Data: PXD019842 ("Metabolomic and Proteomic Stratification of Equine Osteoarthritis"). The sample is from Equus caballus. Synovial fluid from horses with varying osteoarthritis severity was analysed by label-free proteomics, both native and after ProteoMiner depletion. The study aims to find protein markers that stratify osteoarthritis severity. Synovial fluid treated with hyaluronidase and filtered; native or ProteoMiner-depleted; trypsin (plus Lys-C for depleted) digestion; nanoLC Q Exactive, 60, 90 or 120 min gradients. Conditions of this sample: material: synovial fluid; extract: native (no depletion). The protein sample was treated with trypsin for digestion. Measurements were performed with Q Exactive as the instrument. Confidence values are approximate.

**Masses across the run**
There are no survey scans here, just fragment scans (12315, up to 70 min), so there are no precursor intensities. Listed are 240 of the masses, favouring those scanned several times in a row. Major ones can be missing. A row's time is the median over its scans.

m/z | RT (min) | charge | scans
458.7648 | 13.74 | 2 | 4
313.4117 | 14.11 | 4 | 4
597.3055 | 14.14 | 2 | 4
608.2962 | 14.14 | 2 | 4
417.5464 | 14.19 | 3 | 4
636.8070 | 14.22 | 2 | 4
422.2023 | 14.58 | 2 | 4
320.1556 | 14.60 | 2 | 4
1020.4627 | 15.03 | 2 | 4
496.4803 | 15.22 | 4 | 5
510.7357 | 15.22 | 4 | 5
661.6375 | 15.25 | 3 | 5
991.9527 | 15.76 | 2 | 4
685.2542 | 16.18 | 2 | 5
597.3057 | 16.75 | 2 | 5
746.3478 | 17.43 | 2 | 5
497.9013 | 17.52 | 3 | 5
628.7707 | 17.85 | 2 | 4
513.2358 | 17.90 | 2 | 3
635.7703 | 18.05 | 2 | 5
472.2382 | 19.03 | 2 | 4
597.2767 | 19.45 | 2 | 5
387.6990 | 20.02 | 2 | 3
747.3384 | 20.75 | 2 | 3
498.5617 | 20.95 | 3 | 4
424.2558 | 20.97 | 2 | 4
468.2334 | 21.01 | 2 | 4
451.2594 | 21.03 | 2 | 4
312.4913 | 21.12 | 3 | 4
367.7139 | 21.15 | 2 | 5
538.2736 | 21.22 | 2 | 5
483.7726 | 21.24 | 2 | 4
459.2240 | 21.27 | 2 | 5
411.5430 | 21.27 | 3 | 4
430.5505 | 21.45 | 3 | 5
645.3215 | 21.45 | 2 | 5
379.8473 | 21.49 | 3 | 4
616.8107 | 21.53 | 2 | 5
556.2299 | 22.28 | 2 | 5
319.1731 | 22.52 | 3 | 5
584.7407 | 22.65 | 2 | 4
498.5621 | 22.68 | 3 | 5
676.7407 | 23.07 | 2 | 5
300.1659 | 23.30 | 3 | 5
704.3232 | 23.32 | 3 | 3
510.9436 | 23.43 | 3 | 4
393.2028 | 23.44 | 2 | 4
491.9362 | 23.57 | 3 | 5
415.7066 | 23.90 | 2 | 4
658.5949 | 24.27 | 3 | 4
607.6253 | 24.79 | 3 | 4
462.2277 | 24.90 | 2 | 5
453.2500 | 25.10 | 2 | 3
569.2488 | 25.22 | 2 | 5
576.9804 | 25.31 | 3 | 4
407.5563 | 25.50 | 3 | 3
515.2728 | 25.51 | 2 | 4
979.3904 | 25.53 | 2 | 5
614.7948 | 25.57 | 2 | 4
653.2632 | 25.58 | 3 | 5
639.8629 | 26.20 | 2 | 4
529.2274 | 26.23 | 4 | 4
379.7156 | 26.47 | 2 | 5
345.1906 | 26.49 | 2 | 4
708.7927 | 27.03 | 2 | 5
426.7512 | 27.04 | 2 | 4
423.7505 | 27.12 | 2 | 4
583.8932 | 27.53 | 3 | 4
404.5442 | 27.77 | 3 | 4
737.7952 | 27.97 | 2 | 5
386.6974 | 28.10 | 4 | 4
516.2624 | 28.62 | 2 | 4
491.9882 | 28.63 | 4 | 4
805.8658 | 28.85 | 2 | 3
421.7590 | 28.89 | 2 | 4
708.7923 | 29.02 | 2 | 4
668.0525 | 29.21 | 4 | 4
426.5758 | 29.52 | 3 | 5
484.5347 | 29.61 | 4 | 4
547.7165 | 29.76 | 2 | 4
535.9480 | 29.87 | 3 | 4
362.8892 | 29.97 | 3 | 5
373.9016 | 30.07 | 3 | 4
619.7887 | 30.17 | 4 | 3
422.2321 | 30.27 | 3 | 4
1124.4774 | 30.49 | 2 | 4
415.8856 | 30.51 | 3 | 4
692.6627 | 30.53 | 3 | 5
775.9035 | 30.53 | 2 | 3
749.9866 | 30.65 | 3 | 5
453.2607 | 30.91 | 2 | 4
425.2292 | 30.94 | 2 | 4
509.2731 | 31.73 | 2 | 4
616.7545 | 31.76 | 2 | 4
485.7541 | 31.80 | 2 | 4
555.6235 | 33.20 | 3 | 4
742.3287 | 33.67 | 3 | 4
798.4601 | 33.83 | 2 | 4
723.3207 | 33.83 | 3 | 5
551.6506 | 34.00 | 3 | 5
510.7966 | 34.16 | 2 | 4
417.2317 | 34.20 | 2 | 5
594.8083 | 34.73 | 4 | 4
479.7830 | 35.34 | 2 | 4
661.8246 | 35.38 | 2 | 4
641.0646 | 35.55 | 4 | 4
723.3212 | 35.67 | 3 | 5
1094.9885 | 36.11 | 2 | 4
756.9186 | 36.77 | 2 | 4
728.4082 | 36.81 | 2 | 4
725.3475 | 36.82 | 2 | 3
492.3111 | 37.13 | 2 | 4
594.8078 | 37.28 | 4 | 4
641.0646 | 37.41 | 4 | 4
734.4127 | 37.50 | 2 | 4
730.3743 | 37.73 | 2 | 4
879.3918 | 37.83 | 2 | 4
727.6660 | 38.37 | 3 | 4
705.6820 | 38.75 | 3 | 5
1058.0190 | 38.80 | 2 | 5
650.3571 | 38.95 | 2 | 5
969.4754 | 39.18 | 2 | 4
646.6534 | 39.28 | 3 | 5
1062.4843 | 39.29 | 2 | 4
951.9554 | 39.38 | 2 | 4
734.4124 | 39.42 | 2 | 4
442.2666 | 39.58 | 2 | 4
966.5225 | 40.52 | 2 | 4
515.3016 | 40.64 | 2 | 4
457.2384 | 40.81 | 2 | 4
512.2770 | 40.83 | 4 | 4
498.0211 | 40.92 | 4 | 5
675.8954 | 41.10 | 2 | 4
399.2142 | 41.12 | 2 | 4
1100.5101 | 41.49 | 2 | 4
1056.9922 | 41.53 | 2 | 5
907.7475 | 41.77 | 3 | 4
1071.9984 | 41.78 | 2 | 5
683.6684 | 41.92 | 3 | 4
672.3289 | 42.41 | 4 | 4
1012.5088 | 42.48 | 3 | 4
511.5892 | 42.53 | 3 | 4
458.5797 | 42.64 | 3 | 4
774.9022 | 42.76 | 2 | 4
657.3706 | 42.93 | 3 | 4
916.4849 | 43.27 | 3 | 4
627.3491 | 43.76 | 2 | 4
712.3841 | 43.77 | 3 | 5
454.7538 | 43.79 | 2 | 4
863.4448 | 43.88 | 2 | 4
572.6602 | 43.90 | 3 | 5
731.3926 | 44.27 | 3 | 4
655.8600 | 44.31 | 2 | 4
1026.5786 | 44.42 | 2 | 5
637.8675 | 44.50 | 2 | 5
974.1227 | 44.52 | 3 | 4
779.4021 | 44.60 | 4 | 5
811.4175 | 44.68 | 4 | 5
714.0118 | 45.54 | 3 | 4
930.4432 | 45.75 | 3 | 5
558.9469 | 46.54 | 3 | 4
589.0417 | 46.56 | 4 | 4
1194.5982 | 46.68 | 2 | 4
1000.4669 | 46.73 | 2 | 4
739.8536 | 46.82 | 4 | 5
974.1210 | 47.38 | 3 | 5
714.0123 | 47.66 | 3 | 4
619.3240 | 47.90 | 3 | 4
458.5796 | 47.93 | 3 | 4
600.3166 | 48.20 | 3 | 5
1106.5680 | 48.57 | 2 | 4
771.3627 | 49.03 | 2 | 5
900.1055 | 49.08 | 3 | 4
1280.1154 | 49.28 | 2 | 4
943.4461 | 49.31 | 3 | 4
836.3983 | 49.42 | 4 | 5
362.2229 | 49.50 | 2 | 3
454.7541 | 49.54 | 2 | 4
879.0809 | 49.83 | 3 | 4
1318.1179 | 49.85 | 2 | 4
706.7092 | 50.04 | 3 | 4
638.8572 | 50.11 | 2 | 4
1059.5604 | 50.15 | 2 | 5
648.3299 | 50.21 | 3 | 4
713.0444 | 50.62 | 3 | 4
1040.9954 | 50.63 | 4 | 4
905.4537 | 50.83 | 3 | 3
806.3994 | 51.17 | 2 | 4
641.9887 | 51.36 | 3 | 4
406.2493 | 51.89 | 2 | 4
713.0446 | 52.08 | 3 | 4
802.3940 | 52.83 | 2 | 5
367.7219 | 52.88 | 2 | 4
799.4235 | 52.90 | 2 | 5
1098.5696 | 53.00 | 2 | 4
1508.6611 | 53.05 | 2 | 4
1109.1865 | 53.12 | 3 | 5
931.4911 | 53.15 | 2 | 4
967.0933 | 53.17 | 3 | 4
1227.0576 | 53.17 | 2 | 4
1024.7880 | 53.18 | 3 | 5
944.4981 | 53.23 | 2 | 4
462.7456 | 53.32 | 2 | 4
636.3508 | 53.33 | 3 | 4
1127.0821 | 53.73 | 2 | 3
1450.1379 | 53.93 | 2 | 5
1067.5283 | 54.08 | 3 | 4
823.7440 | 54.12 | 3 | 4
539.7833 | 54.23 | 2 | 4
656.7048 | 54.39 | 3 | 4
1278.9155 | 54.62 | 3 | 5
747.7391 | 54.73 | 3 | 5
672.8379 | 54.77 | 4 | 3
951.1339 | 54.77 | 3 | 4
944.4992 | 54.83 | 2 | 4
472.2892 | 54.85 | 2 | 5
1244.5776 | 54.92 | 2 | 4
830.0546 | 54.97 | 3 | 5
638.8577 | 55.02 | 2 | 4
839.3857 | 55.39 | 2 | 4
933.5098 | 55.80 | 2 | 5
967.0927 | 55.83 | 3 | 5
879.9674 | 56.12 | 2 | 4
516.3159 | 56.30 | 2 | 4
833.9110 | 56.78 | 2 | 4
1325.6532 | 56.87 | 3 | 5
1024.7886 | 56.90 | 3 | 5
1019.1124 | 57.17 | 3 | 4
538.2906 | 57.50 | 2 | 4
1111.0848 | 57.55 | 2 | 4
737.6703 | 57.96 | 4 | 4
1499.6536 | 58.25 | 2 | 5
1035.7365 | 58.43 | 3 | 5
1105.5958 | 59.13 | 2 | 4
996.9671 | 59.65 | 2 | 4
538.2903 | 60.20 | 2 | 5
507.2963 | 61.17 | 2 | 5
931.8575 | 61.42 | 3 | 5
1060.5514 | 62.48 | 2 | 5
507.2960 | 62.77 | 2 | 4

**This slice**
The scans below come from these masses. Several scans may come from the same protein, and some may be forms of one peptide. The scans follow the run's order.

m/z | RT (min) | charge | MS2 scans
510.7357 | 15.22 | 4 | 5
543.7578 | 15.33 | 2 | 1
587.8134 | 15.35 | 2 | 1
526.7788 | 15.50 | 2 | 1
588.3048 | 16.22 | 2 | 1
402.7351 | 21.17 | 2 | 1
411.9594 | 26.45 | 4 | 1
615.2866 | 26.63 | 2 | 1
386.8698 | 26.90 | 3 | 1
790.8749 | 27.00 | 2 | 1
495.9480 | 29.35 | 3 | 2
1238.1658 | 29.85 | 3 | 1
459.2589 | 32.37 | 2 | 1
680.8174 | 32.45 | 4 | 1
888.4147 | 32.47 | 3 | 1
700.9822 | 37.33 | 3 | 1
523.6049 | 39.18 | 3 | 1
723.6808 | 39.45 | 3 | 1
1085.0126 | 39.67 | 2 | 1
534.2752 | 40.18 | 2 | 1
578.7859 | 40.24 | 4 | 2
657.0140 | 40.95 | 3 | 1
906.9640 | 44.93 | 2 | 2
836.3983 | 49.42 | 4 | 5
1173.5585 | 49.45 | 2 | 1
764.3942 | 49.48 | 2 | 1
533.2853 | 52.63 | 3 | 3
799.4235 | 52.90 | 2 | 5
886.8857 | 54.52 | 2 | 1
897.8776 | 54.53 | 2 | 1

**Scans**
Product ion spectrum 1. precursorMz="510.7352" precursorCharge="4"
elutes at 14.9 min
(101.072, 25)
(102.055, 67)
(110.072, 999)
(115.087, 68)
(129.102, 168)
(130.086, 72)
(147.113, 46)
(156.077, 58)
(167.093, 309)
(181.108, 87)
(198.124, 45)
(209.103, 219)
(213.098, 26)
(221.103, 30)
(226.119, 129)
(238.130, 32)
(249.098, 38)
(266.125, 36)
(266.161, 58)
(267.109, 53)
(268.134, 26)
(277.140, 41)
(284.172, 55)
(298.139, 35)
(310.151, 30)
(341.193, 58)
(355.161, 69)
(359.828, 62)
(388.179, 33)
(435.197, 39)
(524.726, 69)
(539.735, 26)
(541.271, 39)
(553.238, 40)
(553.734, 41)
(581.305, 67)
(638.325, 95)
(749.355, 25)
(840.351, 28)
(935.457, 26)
Best hit: HATKDDNEH[+57.0215]PQEPAEHK, speculative, 20%; else HATKDDNEHPQEPAE[+57.0215]HK, speculative, 20%; else HATKDDNEHPQEPAEH[+57.0215]K, speculative, 10%; else HATKDDNE[+57.0215]HPQEPAEHK, speculative, 5%
The site of the modification is ambiguous.
From: Serpin family A member 1 (SERPINA1, A0A5F5PRE7), if the peptide is right
Ion assignments under the best match:
Imm-H 110.072
b2 209.103
y1-18 129.102
PQ internal 226.119
a2 181.108
y1-17 130.086
PQE internal 355.161
Imm-E 102.055
y5 581.305
y2-18 266.161
y2 284.172
EH internal 267.109
y1 147.113
PQ-28 internal 198.124
b5^2 277.140
b9^2 553.238
PAEH internal 435.197
EH-18 internal 249.098
EPA internal 298.139
b3 310.151
y8 935.457
b5-18^2 268.134
Imm-Q 101.072

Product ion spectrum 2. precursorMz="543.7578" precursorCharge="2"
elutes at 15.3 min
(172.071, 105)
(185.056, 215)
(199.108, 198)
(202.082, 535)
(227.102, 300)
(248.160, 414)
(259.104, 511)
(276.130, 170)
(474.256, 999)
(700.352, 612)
Best hit: SNGQPEPETK, firm, 99%
From: a variant or close relative of Immunoglobulin heavy constant mu (IGHM, A0A5F5PLA4)
Ion assignments:
y4 474.256
y6 700.352
b2 202.082
b3 259.104
y2 248.160
PE internal 227.102
b2-17 185.056
PE-28 internal 199.108
NG internal 172.071

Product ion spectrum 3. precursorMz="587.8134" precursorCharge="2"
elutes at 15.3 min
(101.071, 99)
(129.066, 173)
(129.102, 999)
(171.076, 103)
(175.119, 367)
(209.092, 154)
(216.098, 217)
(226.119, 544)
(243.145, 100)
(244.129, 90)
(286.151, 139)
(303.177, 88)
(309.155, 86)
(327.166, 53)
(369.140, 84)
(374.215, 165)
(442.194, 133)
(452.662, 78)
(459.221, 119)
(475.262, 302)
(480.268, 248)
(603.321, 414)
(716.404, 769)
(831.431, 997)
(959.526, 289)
Best hit: TNKDLQTAQR, firm, 99%
From: Complement C3 (C3, A0A9L0RG95)
Ion assignments:
y7 831.431
y6 716.404
y5 603.321
y1 175.119
y4 475.262
y8 959.526
y8^2 480.268
b2 216.098
y3 374.215
y2-17 286.151
b4-17 442.194
b4 459.221
NK internal 243.145
Imm-Q 101.071
KD internal 244.129
y2 303.177
b3-17 327.166

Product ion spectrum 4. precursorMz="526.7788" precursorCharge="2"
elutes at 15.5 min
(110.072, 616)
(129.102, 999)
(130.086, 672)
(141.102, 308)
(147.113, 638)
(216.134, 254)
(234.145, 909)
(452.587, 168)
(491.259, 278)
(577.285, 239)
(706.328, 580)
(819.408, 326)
Best hit: APHRDELSK, firm, 99%
From: Immunoglobulin heavy constant mu (IGHM, A0A5F5PLA4)
Ion assignments:
y1-18 129.102
y2 234.145
y1-17 130.086
y1 147.113
Imm-H 110.072
b6 706.328
b7 819.408
a2 141.102
y8^2 491.259
y2-18 216.134
b5 577.285

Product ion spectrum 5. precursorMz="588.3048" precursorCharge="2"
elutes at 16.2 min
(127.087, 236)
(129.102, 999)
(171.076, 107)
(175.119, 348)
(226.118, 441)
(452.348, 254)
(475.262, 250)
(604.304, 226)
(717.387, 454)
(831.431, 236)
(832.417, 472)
Relative to scan 3, this peptide measures about 0.98 Da heavier. The peaks in common include scan 3's y1 and y4. Moved by the same mass: scan 3's y5 to 604.304, y6 to 717.387, y7 to 832.417.
Best hit: TNKDLQ[+0.9840]TAQR, good, 90%; else TNKDLQTAQ[+0.9840]R, speculative, 5%
The site of the modification is ambiguous.
From: Complement C3 (C3, A0A9L0RG95)
Ion assignments under the best match:
y7 832.417
y6 717.387
y1 175.119
y4 475.262
y5 604.304

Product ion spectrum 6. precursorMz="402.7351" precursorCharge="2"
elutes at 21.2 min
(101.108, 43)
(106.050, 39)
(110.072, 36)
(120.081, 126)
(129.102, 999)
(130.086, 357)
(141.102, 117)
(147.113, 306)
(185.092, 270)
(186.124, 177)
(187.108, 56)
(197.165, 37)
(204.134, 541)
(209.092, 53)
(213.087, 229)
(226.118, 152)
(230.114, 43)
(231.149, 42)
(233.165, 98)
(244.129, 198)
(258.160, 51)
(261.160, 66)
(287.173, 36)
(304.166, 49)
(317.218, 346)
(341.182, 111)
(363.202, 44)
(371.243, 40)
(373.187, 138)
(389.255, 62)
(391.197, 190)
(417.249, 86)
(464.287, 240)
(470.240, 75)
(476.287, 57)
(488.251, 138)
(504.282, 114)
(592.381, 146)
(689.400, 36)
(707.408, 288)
Best hit: KDPFIGK, firm, 98%
From: Versican core protein (VCAN, A0A5F5PVK6)
Ion assignments:
y1-18 129.102
y2 204.134
y1-17 130.086
y3 317.218
y1 147.113
DP-28 internal 185.092
y4 464.287
DP internal 213.087
b2 244.129
y2-18 186.124
b2-18 226.118
b4 488.251
Imm-F 120.081
b3 341.182
FI-28 internal 233.165
b4-18 470.240
FI internal 261.160
y2-17 187.108
a1 101.108

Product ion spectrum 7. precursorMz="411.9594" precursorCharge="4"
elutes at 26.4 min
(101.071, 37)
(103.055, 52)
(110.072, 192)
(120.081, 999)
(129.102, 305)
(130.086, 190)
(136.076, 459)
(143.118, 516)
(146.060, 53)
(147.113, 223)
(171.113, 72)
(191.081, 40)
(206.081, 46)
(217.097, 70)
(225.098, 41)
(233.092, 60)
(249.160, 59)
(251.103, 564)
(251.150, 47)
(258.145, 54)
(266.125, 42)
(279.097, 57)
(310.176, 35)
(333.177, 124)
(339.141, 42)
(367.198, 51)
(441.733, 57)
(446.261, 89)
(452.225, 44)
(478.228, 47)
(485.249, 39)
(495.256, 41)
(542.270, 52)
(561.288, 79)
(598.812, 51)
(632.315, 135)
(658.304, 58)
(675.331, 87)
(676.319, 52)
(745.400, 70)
Best hit: AVDYINSHIHQGYK, firm, 99%
From: Alpha-2-HS-glycoprotein (AHSG, A0A5F5Q0V8)
Ion assignments:
DY-28 internal 251.103
a2 143.118
Imm-Y 136.076
y1-18 129.102
y1 147.113
Imm-H 110.072
y1-17 130.086
y5 632.315
b2 171.113
y6 745.400
y7^2 441.733
DY internal 279.097
a3 258.145
y9^2 542.270
y10^2 598.812
y3 367.198
y4-17 478.228
HI internal 251.150
INSH internal 452.225
HQ internal 266.125
NSH internal 339.141
SH internal 225.098
y4 495.256
y8^2 485.249
Imm-Q 101.071
y2 310.176

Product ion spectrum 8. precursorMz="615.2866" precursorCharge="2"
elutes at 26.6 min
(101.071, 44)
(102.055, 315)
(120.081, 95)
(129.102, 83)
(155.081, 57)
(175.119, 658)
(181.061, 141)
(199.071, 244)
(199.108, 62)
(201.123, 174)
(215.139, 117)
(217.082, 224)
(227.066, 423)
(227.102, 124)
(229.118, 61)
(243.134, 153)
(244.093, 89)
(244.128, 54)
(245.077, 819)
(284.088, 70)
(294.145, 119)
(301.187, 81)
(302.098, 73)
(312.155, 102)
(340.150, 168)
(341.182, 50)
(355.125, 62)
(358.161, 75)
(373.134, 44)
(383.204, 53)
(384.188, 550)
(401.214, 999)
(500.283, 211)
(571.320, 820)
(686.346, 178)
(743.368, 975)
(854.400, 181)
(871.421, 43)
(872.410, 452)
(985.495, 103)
Best hit: EDLQ[+0.9840]GDAVPER, firm, 99%
From: Serpin family A member 1 (SERPINA1, A0A5F5PRE7)
Ion assignments:
y3 401.214
y7 743.368
y5 571.320
b2 245.077
y1 175.119
y3-17 384.188
y8 872.410
b2-18 227.066
a1 102.055
a2 217.082
y4 500.283
y8-18 854.400
y6 686.346
DL-28 internal 201.123
b3-18 340.150
LQ[+0.9840] internal 243.134
PE internal 227.102
LQ[+0.9840]-28 internal 215.139
y9 985.495
GDA internal 244.093
b3 358.161
Q[+0.9840]GD internal 302.098
PE-28 internal 199.108
DL internal 229.118
y3-18 383.204
Q[+0.9840]GDA internal 373.134

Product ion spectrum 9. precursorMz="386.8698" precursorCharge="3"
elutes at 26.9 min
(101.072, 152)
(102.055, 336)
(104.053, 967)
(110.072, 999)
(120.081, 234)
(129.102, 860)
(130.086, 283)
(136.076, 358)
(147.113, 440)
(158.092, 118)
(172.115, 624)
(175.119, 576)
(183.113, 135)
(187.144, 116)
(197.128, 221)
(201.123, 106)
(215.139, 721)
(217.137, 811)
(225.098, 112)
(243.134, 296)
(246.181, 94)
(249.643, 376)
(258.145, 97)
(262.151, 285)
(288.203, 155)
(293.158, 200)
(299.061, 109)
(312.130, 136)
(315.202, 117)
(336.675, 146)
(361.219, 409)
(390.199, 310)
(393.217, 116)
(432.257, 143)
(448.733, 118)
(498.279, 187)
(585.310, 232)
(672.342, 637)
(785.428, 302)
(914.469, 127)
Best hit: MLELSSHVSR, firm, 99%
From: Alpha-2-macroglobulin (A2M, F6QAD8)
Ion assignments:
Imm-H 110.072
Imm-M 104.053
a2 217.137
LE-28 internal 215.139
y6 672.342
y1 175.119
y3 361.219
y4^2 249.643
Imm-E 102.055
y7 785.428
LE internal 243.134
y2 262.151
y5 585.310
y5^2 293.158
y4 498.279
y6^2 336.675
SSH internal 312.130
LS-18 internal 183.113
y8 914.469
y1-17 158.092
y8-18^2 448.733
y7^2 393.217
SH internal 225.098
LS internal 201.123

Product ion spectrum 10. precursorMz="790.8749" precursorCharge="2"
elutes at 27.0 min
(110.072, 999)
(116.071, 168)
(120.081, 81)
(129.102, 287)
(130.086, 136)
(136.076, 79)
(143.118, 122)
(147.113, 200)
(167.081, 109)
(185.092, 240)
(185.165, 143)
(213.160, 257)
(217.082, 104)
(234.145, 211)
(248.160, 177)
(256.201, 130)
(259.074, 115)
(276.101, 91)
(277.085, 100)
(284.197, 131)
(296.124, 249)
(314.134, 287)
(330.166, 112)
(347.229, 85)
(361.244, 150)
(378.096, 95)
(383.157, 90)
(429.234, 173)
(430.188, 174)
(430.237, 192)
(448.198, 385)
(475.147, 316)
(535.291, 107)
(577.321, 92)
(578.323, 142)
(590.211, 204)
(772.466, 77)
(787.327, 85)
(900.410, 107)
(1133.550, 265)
Best hit: FYHPEKEDGMLSK, good, 90%
From: Complement C3 (C3, A0A9L0RG95)
Ion assignments:
Imm-H 110.072
b3 448.198
y1-18 129.102
y10 1133.550
y2 234.145
y1 147.113
b3-18 430.188
y1-17 130.086
y5 535.291
y3 347.229
Imm-F 120.081
Imm-Y 136.076

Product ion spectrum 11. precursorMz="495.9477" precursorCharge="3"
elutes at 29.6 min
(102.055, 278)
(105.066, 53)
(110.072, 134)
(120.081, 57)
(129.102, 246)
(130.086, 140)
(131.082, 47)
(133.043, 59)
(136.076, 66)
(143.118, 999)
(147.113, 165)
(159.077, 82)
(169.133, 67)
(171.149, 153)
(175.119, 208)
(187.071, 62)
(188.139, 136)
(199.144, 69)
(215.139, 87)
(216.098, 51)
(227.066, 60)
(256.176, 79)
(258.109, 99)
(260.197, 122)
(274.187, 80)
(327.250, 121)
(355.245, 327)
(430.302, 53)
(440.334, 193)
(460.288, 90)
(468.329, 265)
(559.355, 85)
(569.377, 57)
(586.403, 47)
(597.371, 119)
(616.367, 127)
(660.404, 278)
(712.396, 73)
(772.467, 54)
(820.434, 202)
Best hit: RVVIEDGTGEAVLK, firm, 99%
From: Complement C3 (C3, A0A9L0RG95)
Ion assignments:
b3 355.245
Imm-E 102.055
b4 468.329
y1-18 129.102
a4 440.334
y1 147.113
y1-17 130.086
y6 616.367
y2 260.197
a3 327.250
b5 597.371
GEA internal 258.109
b2 256.176
b6 712.396
b2-17^2 120.081
a5 569.377
y4 430.302
GTG internal 216.098

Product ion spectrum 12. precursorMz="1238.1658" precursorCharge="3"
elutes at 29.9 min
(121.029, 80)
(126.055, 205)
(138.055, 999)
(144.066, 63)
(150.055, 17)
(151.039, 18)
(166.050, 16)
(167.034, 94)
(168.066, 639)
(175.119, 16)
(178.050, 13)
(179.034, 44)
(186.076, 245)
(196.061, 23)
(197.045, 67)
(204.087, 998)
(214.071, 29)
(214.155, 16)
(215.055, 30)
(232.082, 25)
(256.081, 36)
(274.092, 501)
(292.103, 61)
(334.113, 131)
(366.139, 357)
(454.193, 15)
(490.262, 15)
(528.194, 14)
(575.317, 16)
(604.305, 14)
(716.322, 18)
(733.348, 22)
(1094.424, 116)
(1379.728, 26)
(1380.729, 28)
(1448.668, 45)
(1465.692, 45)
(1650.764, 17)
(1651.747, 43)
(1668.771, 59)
Best hit: QINDYVEN[+2245.7990]GTQGK with an M+1 precursor, good, 90%
From: a variant or close relative of Serpin family A member 1 (SERPINA1, A0A5F5PRE7)
Ion assignments:
HexNAc fragment 138.055
HexNAc 204.087
HexNAc-2H2O 168.066
NeuAc-H2O 274.092
HexHexNAc 366.139
HexNAc-H2O 186.076
HexNAc fragment 144.066
NeuAc 292.103
Y1 1668.771
Y0 1465.692
b6 733.348
b6-17 716.322
a2 214.155
y5 490.262
b4-17 454.193
Hex2HexNAc 528.194
y6 604.305

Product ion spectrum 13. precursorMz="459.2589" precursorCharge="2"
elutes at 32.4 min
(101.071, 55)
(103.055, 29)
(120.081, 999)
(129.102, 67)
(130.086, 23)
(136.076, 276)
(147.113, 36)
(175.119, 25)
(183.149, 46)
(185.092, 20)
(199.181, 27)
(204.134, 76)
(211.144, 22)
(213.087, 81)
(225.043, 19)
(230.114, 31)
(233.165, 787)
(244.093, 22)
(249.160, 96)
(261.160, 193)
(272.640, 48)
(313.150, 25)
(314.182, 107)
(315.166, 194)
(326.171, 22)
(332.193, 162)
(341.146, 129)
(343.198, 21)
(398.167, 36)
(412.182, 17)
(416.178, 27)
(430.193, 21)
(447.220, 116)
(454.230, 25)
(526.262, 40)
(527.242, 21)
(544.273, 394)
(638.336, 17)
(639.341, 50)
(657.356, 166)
Best hit: FILPDQGK, firm, 99%
From: Serpin family A member 1 (SERPINA1, A0A5F5PRE7)
Ion assignments:
Imm-F 120.081
a2 233.165
y5 544.273
y3-17 315.166
b2 261.160
y6 657.356
y3 332.193
PDQ internal 341.146
y4 447.220
y3-18 314.182
PD internal 213.087
y2 204.134
y1-18 129.102
Imm-Q 101.071
y6-18 639.341
y5^2 272.640
LP-28 internal 183.149
y5-18 526.262
y1 147.113
PDQG internal 398.167
LPDQ internal 454.230
y1-17 130.086
LPD internal 326.171
LP internal 211.144
DQ internal 244.093
y5-17 527.242
y4-17 430.193
PD-28 internal 185.092

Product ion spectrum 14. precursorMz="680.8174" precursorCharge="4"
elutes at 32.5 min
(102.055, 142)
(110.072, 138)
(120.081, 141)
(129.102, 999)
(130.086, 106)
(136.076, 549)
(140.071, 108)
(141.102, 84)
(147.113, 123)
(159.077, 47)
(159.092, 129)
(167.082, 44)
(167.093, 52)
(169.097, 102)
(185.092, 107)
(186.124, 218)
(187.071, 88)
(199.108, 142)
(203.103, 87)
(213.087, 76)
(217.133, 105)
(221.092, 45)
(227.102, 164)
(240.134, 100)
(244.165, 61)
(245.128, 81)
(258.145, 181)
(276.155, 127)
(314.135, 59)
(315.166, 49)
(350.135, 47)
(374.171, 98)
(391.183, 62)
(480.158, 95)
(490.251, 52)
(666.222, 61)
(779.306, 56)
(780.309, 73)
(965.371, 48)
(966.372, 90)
Best hit: no peptide assigned

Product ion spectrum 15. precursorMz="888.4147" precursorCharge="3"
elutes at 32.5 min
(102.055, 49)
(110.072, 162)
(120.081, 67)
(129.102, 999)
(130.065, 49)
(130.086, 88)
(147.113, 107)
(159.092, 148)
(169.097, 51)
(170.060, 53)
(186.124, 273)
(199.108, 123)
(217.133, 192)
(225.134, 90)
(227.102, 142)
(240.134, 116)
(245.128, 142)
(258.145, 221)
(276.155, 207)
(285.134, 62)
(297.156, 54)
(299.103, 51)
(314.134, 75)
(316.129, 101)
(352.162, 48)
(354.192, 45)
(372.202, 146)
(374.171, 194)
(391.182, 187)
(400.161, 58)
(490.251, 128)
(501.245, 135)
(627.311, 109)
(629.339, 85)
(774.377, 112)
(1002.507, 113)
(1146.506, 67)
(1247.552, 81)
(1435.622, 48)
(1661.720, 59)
Best hit: GKWEKPFEPESTTEQDFHVDEK, firm, 99%
From: Serpin family A member 1 (SERPINA1, A0A5F5PRE7)
Ion assignments:
y1-18 129.102
b2 186.124
y2-18 258.145
y2 276.155
PFE internal 374.171
PF-28 internal 217.133
y3 391.182
Imm-H 110.072
Imm-W 159.092
b3 372.202
EP internal 227.102
PF internal 245.128
b4 501.245
y4 490.251
EP-28 internal 199.108
b8 1002.507
y6 774.377
y5 627.311
y1 147.113
WE internal 316.129
y1-17 130.086
b5 629.339
y10 1247.552
PES internal 314.134
Imm-F 120.081
y9 1146.506
FH internal 285.134
y14 1661.720
DFH internal 400.161
b2-17 169.097
Imm-E 102.055
HVD internal 352.162
y12 1435.622
b3-18 354.192

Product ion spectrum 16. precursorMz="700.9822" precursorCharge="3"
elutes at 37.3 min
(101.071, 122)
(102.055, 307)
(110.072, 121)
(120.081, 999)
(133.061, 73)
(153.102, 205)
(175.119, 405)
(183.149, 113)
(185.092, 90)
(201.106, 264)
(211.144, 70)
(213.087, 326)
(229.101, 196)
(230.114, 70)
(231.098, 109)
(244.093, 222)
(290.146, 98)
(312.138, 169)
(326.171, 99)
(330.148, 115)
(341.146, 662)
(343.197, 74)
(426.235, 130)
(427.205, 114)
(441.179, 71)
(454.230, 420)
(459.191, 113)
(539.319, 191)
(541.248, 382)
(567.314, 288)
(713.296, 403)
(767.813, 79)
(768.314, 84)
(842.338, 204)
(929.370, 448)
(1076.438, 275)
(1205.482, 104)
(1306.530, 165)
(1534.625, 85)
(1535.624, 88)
Best hit: LPDQLPMTEFSEGDNHDR, firm, 99%
From: Clusterin (CLU, Q29482)
Ion assignments:
Imm-F 120.081
PDQ internal 341.146
y8 929.370
b4 454.230
y1 175.119
y6 713.296
y4 541.248
PD internal 213.087
Imm-E 102.055
b5 567.314
y9 1076.438
PM-28 internal 201.106
DQ internal 244.093
y7 842.338
PM internal 229.101
a5 539.319
PMT-18 internal 312.138
y11 1306.530
a4 426.235
Imm-Q 101.071
Imm-H 110.072
PMT internal 330.148
y3 427.205
a2 183.149
PMTE internal 459.191
TE internal 231.098
y10 1205.482
b3 326.171
y2 290.146
PD-28 internal 185.092
y13 isotope 1535.624
y13 1534.625
y13^2 isotope 768.314
y13^2 767.813
b2 211.144

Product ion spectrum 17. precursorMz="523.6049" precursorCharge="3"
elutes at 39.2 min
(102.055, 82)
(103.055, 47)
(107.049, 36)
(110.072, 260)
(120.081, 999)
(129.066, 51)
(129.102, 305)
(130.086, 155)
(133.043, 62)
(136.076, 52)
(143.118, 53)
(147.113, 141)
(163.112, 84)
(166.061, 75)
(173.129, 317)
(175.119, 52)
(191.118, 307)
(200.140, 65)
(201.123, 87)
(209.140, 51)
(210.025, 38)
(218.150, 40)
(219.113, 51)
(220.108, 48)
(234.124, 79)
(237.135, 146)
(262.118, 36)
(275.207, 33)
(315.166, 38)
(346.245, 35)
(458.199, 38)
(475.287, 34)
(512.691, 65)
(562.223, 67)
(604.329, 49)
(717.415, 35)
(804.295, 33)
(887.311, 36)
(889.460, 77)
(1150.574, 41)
Best hit: AFSINFGDIEEAKK, firm, 99%
From: a variant or close relative of Serpin family A member 1 (SERPINA1, A0A5F5PRE7)
Ion assignments:
Imm-F 120.081
SI-28 internal 173.129
a2 191.118
y1-18 129.102
y1-17 130.086
y1 147.113
SI internal 201.123
Imm-E 102.055
NF-28 internal 234.124
y8 889.460
AK internal 200.140
b2 219.113
y5 604.329
y10 1150.574
SIN internal 315.166
NF internal 262.118
y3 346.245
y6 717.415
y4 475.287
y2 275.207

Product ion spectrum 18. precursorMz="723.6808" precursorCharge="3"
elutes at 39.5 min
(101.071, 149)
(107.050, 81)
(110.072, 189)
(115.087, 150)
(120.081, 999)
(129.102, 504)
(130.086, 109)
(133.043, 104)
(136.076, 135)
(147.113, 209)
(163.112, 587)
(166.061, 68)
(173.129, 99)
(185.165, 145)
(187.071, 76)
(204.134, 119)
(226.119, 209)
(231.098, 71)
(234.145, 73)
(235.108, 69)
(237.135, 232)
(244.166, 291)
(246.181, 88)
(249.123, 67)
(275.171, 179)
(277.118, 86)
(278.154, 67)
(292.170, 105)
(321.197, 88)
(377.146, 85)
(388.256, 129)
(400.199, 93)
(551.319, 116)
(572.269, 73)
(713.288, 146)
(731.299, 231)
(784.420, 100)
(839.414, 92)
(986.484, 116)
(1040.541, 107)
Best hit: VHYEDSPQQVFSTEFEVK, good, 90%
From: a variant or close relative of Complement C3 (C3, A0A9L0RG95)
Ion assignments:
Imm-F 120.081
y1-18 129.102
b2 237.135
b6 731.299
y1 147.113
Imm-H 110.072
Imm-Q 101.071
b6-18 713.288
Imm-Y 136.076
y8 986.484
y1-17 130.086
b3 400.199
y7 839.414
y2 246.181
Probable second peptide in the scan: IVKGEADAM[+15.9949]SLDGGFIYIAGK, 3+, precursor 724.37. Ions: y2 204.134, y3 275.171, y4 388.256, y5 551.319, b8 784.420, y10 1040.541

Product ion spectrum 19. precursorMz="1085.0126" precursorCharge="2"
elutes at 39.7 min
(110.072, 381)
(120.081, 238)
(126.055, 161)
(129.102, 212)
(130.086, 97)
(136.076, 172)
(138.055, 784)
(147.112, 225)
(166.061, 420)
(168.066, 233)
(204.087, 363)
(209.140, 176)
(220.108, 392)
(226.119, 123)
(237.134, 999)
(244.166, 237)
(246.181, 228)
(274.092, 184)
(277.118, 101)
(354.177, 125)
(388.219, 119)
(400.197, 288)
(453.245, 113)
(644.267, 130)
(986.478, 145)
The same neutral mass as scan 18, at another charge and at about the same time. Recurring here: that scan's b2, b3, y1, y2 and y8.
Best hit: VHYEDSPQQVFSTEFEVK, good, 90%
From: a variant or close relative of Complement C3 (C3, A0A9L0RG95)
Ion assignments:
b2 237.134
Imm-H 110.072
b3 400.197
Imm-F 120.081
y2 246.181
y1 147.112
y1-18 129.102
a2 209.140
Imm-Y 136.076
y8 986.478
b5 644.267
PQQ internal 354.177
PQ internal 226.119
PQQV internal 453.245
EF internal 277.118
y1-17 130.086

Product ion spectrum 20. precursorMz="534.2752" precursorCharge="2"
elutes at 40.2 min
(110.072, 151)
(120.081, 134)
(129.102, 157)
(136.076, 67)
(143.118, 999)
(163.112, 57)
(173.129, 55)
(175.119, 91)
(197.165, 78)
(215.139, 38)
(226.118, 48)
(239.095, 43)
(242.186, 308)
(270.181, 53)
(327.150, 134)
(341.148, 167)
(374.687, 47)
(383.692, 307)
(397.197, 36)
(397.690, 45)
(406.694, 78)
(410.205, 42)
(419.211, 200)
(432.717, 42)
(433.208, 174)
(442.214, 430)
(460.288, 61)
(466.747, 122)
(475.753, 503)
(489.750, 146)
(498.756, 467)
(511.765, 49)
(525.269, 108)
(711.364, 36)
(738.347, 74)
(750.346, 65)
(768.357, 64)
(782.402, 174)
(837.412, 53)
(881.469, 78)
Best hit: no peptide assigned

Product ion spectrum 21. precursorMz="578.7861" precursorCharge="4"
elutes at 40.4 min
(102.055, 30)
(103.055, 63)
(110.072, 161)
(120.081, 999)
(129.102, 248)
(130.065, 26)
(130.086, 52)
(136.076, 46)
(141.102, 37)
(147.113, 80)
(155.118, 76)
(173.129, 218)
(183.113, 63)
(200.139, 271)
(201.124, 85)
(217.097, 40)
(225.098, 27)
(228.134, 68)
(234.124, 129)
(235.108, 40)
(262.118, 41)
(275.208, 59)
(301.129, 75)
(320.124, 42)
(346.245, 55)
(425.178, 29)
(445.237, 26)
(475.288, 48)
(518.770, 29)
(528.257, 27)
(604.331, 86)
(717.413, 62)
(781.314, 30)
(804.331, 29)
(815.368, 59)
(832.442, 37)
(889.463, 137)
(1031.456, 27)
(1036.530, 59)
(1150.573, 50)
Relative to scan 17, the neutral mass is about 743.32 Da heavier. Shared peaks include that scan's y1, y2, y3, y4, y5, y6, y8 and y10.
Best hit: NLYHSEAFSINFGDIEEAKK, firm, 99%
From: a variant or close relative of Serpin family A member 1 (SERPINA1, A0A5F5PRE7)
Ion assignments:
Imm-F 120.081
a2 200.139
y1-18 129.102
SI-28 internal 173.129
Imm-H 110.072
y8 889.463
NF-28 internal 234.124
y5 604.331
SI internal 201.124
y1 147.113
YH internal 301.129
b2 228.134
SI-18 internal 183.113
y6 717.413
y2 275.208
b7 815.368
y9 1036.530
y3 346.245
y1-17 130.086
y10 1150.573
y4 475.288
Imm-Y 136.076
FGD internal 320.124
NF internal 262.118
FS-18 internal 217.097
FS internal 235.108
y7 832.442
Imm-E 102.055
HSEA internal 425.178
y9^2 518.770
b9-18 1031.456
b4 528.257
HS internal 225.098
y8^2 445.237

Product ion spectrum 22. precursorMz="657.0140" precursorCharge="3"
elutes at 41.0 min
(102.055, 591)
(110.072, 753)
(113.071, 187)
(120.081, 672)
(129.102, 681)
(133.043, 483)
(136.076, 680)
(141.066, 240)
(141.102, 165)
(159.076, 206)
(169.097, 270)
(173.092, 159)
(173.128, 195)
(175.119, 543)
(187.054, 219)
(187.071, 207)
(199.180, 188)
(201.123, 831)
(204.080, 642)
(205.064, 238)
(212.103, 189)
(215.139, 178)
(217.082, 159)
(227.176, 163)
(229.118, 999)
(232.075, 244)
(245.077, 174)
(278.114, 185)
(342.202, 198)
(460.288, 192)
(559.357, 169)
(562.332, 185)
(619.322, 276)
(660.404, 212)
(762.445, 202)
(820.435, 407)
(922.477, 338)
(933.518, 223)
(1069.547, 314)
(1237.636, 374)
Best hit: VELLYNPAFC[+57.0215]SLATSKR, firm, 99%
From: Complement C3 (C3, A0A9L0RG95)
Ion assignments:
b2 229.118
a2 201.123
Imm-Y 136.076
Imm-F 120.081
Imm-E 102.055
y1 175.119
Imm-C(cam) 133.043
y11 1237.636
y8 922.477
y9 1069.547
y11^2 619.322
PA internal 169.097
y7 762.445
b3 342.202
NP internal 212.103
LL-28 internal 199.180
YN internal 278.114
y5 562.332
PA-28 internal 141.102
LL internal 227.176
AT internal 173.092

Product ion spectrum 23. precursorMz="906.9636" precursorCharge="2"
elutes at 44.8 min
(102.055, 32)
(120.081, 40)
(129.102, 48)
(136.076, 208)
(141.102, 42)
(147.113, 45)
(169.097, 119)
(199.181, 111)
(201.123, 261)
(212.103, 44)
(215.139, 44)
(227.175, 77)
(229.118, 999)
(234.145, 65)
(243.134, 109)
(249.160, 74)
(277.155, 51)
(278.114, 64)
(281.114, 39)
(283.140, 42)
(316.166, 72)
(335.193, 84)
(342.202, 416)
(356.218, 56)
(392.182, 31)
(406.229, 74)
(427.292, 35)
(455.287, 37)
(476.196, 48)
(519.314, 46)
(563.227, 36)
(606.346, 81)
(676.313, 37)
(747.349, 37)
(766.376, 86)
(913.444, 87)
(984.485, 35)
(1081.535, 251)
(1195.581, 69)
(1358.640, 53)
Relative to scan 22, this peptide measures about 156.11 Da lighter. The peaks in common include scan 22's b2 and b3. Moved by the same mass: that scan's y5 to 406.229 (y4 here), y7 to 606.346 (y6 here), y8 to 766.376 (y7 here), y9 to 913.444 (y8 here), y11 to 1081.535 (y10 here).
Best hit: VELLYNPAFC[+57.0215]SLATSK, firm, 99%
From: Complement C3 (C3, A0A9L0RG95)
Ion assignments:
b2 229.118
b3 342.202
a2 201.123
y10 1081.535
Imm-Y 136.076
PA internal 169.097
LL-28 internal 199.181
EL internal 243.134
y8 913.444
y7 766.376
y3 335.193
y6 606.346
LL internal 227.175
y4 406.229
LY-28 internal 249.160
PAF internal 316.166
y11 1195.581
y2 234.145
YN internal 278.114
ELL internal 356.218
y12 1358.640
LY internal 277.155
PAFC[+57.0215] internal 476.196
y1-18 129.102
y5 519.314
y1 147.113
NP internal 212.103
EL-28 internal 215.139
NPA internal 283.140
PA-28 internal 141.102
Imm-F 120.081
PAFC[+57.0215]SL internal 676.313
b4 455.287
PAFC[+57.0215]S internal 563.227
a4 427.292
y9 984.485
Imm-E 102.055

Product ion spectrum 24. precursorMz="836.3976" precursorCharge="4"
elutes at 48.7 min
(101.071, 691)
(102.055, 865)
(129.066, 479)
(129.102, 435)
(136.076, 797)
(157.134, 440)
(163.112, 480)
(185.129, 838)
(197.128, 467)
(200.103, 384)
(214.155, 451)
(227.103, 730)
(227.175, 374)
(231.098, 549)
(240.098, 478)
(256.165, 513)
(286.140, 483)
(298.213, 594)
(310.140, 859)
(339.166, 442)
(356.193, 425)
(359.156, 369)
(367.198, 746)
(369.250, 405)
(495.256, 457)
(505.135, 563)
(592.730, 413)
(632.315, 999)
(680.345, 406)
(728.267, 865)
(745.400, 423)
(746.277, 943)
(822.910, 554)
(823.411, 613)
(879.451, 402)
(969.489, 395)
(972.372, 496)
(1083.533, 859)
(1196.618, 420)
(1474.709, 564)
Compared with scan 7, the neutral mass is about 1697.75 Da heavier. The peaks in common include that scan's y3, y4, y5 and y6.
Best hit: QLNC[+57.0215]DDPETEQAALLAVDYINSHIHQGYK, firm, 99%
From: Alpha-2-HS-glycoprotein (AHSG, A0A5F5Q0V8)
Ion assignments:
y5 632.315
b6 746.277
b6-18 728.267
Imm-E 102.055
y9 1083.533
AL internal 185.129
Imm-Y 136.076
y3 367.198
PE internal 227.103
a1 101.071
y14^2 isotope 823.411
ALL internal 298.213
y12 1474.709
NC[+57.0215]DD internal 505.135
y14^2 822.910
ET internal 231.098
AAL internal 256.165
b8 972.372
AVD internal 286.140
y4 495.256
a2 214.155
b3-17 339.166
AL-28 internal 157.134
y1-18 129.102
b3 356.193
y6 745.400
y10 1196.618
y11^2 680.345
AALL internal 369.250
y15^2 879.451
y8 969.489
QA internal 200.103
LL internal 227.175
TEQ internal 359.156

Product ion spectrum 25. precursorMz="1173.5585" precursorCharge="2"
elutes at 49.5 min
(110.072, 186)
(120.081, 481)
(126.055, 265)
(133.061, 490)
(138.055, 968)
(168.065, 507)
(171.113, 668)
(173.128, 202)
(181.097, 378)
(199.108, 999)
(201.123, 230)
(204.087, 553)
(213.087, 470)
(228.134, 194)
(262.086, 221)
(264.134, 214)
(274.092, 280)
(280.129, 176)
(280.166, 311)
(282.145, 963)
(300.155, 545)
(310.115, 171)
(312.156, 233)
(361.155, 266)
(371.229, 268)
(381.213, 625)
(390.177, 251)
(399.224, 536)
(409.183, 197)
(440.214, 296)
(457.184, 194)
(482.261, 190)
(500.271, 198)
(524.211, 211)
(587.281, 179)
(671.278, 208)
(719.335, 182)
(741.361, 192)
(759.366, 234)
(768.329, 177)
Best hit: TPTVTC[+57.0215]VVVDVGHDFPDVQFN, good, 90%
From: Immunoglobulin heavy constant mu (IGHM, A0A5F5PLA4)
Ion assignments:
b2 199.108
b3-18 282.145
a2 171.113
b4-18 381.213
b3 300.155
b4 399.224
y1 133.061
Imm-F 120.081
PD internal 213.087
b2-18 181.097
PDVQ internal 440.214
a4 371.229
VTC[+57.0215] internal 361.155
y3-18 390.177
b7 759.366
PDV internal 312.156
TV internal 201.123
TC[+57.0215] internal 262.086
TV-28 internal 173.128
b5 500.271
DVGH internal 409.183
GHDF internal 457.184
VQ internal 228.134
b7-18 741.361
b5-18 482.261
Imm-H 110.072
y6 719.335
PDVQF internal 587.281
y2 280.129
GHD internal 310.115

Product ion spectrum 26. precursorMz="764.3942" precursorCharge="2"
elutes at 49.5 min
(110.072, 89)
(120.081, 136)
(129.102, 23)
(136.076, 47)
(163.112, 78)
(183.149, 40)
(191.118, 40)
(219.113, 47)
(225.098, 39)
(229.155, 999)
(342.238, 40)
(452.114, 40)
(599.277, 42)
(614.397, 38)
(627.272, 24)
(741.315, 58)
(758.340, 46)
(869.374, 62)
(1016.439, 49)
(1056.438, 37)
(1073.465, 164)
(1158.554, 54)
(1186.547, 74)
Best hit: DSLSSHNQFGILPL, firm, 99%
From: Complement C3 (C3, A0A9L0RG95)
Ion assignments:
y2 229.155
b10 1073.465
Imm-F 120.081
Imm-H 110.072
b11 1186.547
b8 869.374
b7 741.315
a11 1158.554
b9 1016.439
a6 599.277
y3 342.238
SH internal 225.098
b10-17 1056.438
b6 627.272

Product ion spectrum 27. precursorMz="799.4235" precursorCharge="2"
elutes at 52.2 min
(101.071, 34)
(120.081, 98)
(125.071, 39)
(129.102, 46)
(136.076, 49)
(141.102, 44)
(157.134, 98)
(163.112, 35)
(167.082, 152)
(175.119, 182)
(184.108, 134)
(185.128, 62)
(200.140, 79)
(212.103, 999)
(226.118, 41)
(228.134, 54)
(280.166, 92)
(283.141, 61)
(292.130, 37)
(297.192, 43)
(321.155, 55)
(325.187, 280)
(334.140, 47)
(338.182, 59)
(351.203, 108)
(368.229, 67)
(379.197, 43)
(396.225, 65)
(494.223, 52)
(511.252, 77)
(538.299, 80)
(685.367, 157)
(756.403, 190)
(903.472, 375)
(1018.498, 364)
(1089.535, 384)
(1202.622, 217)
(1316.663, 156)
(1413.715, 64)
Best hit: IAPNLADFAFSLYR, firm, 99%
From: Serpin family A member 1 (SERPINA1, A0A5F5PRE7)
Ion assignments:
PN internal 212.103
y9 1089.535
y7 903.472
y8 1018.498
PNL internal 325.187
y10 1202.622
y6 756.403
y1 175.119
y5 685.367
y11 1316.663
PN-28 internal 184.108
a2 157.134
Imm-F 120.081
y4 538.299
NL-28 internal 200.140
FSLY internal 511.252
a4 368.229
b4 396.225
y12 1413.715
b2 185.128
APN internal 283.141
y2 338.182
y2-17 321.155
NL internal 228.134
Imm-Y 136.076
ADF internal 334.140
b4-17 379.197

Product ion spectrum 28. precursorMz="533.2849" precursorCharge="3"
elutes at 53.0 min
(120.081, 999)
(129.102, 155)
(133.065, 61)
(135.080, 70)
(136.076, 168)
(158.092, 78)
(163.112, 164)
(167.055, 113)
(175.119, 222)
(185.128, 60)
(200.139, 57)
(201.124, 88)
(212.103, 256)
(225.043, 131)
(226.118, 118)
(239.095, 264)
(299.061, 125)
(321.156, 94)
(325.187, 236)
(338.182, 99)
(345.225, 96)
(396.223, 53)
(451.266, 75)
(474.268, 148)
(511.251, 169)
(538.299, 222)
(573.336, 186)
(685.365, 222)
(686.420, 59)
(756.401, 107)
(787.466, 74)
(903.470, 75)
Same neutral mass as scan 27, in a different charge state. Recurring here: that scan's b2, b4, y1, y2, y4, y5, y6 and y7.
Best hit: IAPNLADFAFSLYR, firm, 99%
From: Serpin family A member 1 (SERPINA1, A0A5F5PRE7)
Ion assignments:
Imm-F 120.081
PN internal 212.103
PNL internal 325.187
y4 538.299
y5 685.365
y1 175.119
FSLY internal 511.251
Imm-Y 136.076
y6 756.401
y2 338.182
y2-17 321.156
SL internal 201.124
y1-17 158.092
y3 451.266
y7 903.470
b2 185.128
b4 396.223
Probable second peptide in the scan: KAPQVSTPTLVEIGR, 3+, precursor 532.64. Ions: b2 200.139, y3 345.225, y4 474.268, y5 573.336, y6 686.420, y7 787.466

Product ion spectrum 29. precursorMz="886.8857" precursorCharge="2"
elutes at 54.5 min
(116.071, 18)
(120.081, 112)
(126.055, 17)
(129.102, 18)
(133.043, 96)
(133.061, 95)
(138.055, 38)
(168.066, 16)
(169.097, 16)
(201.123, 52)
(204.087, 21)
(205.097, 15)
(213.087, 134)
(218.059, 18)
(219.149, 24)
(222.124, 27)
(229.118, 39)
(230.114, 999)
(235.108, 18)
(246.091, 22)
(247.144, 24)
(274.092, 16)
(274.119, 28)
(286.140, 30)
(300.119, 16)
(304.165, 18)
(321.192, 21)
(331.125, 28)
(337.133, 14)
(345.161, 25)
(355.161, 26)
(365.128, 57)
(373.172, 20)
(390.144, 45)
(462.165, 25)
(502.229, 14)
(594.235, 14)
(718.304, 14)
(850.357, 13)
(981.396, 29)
Best hit: DLGSFSENMVVFGC[+57.0215]PN, firm, 99%
From: Complement C3 (C3, A0A9L0RG95)
Ion assignments:
y2 230.114
y2-17 213.087
Imm-F 120.081
Imm-C(cam) 133.043
y1 133.061
FGC[+57.0215] internal 365.128
a2 201.123
y3 390.144
b2 229.118
b3 286.140
b9 981.396
SEN internal 331.125
b4-18 355.161
NMV internal 345.161
SENM internal 462.165
VF-28 internal 219.149
VF internal 247.144
NM internal 246.091
b4 373.172
SF internal 235.108
VFG internal 304.165
GC[+57.0215] internal 218.059
FG internal 205.097
y5 594.235
b7-18 718.304
b5-18 502.229
b8 850.357

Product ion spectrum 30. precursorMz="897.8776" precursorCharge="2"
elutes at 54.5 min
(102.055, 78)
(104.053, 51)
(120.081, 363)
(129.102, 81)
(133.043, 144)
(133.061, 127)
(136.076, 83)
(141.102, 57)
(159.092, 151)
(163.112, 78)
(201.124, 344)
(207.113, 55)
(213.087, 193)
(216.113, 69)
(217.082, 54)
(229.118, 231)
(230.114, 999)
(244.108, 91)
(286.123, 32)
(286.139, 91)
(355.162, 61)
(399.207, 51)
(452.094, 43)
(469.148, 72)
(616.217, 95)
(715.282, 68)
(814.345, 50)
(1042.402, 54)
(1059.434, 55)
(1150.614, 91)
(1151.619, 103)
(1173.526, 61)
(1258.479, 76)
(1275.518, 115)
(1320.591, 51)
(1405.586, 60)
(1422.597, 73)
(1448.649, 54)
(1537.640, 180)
Best hit: not identified

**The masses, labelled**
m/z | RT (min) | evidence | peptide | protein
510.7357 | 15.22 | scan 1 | HATKDDNEH[+57.0215]PQEPAEHK (only a guess) | SERPINA1, if the peptide is right
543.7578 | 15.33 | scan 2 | SNGQPEPETK | a variant or close relative of IGHM
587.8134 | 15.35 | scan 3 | TNKDLQTAQR | Complement C3 (A0A9L0RG95)
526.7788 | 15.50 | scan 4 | APHRDELSK | IGHM
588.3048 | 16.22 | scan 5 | TNKDLQ[+0.9840]TAQR (site uncertain) | Complement C3 (A0A9L0RG95)
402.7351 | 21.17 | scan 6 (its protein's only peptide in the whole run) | KDPFIGK | VCAN (rests on one peptide)
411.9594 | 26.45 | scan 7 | AVDYINSHIHQGYK | AHSG
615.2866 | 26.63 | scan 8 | EDLQ[+0.9840]GDAVPER | SERPINA1
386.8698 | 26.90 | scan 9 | MLELSSHVSR | A2M
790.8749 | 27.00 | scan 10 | FYHPEKEDGMLSK | Complement C3 (A0A9L0RG95)
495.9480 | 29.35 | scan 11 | RVVIEDGTGEAVLK | Complement C3 (A0A9L0RG95)
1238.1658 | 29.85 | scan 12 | QINDYVEN[+2245.7990]GTQGK with an M+1 precursor | a variant or close relative of SERPINA1
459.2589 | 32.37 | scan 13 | FILPDQGK | SERPINA1
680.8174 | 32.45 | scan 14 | unlabelled | -
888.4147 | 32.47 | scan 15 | GKWEKPFEPESTTEQDFHVDEK | SERPINA1
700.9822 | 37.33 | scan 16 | LPDQLPMTEFSEGDNHDR | CLU
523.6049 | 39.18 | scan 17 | AFSINFGDIEEAKK | a variant or close relative of SERPINA1
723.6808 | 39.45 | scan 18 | VHYEDSPQQVFSTEFEVK | a variant or close relative of Complement C3 (A0A9L0RG95)
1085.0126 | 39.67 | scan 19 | VHYEDSPQQVFSTEFEVK | a variant or close relative of Complement C3 (A0A9L0RG95)
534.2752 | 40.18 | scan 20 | unlabelled | -
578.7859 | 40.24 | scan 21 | NLYHSEAFSINFGDIEEAKK | a variant or close relative of SERPINA1
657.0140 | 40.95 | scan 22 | VELLYNPAFC[+57.0215]SLATSKR | Complement C3 (A0A9L0RG95)
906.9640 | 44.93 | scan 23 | VELLYNPAFC[+57.0215]SLATSK | Complement C3 (A0A9L0RG95)
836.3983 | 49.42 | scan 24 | QLNC[+57.0215]DDPETEQAALLAVDYINSHIHQGYK | AHSG
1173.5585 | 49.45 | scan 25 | TPTVTC[+57.0215]VVVDVGHDFPDVQFN | IGHM
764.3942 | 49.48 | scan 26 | DSLSSHNQFGILPL | Complement C3 (A0A9L0RG95)
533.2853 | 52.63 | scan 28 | IAPNLADFAFSLYR | SERPINA1
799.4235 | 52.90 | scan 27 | IAPNLADFAFSLYR | SERPINA1
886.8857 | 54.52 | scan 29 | DLGSFSENMVVFGC[+57.0215]PN | Complement C3 (A0A9L0RG95)
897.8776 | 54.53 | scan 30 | unlabelled | -

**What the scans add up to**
- Scans 2, 4 and 25: 3 peptides of Immunoglobulin heavy constant mu (IGHM, A0A5F5PLA4) or of its close relatives.
- Scans 3, 5, 10, 11, 18, 19, 22, 23, 26 and 29: 8 peptides of Complement C3 (C3, A0A9L0RG95) or of its close relatives.
- Scans 7 and 24: 2 peptides of Alpha-2-HS-glycoprotein (AHSG, A0A5F5Q0V8). These scans cover residues 29-57 of its 363 residues.
- Scans 8, 12, 13, 15, 17, 21, 27 and 28: 7 peptides of Serpin family A member 1 (SERPINA1, A0A5F5PRE7) or of its close relatives. Scan 1 may belong here too.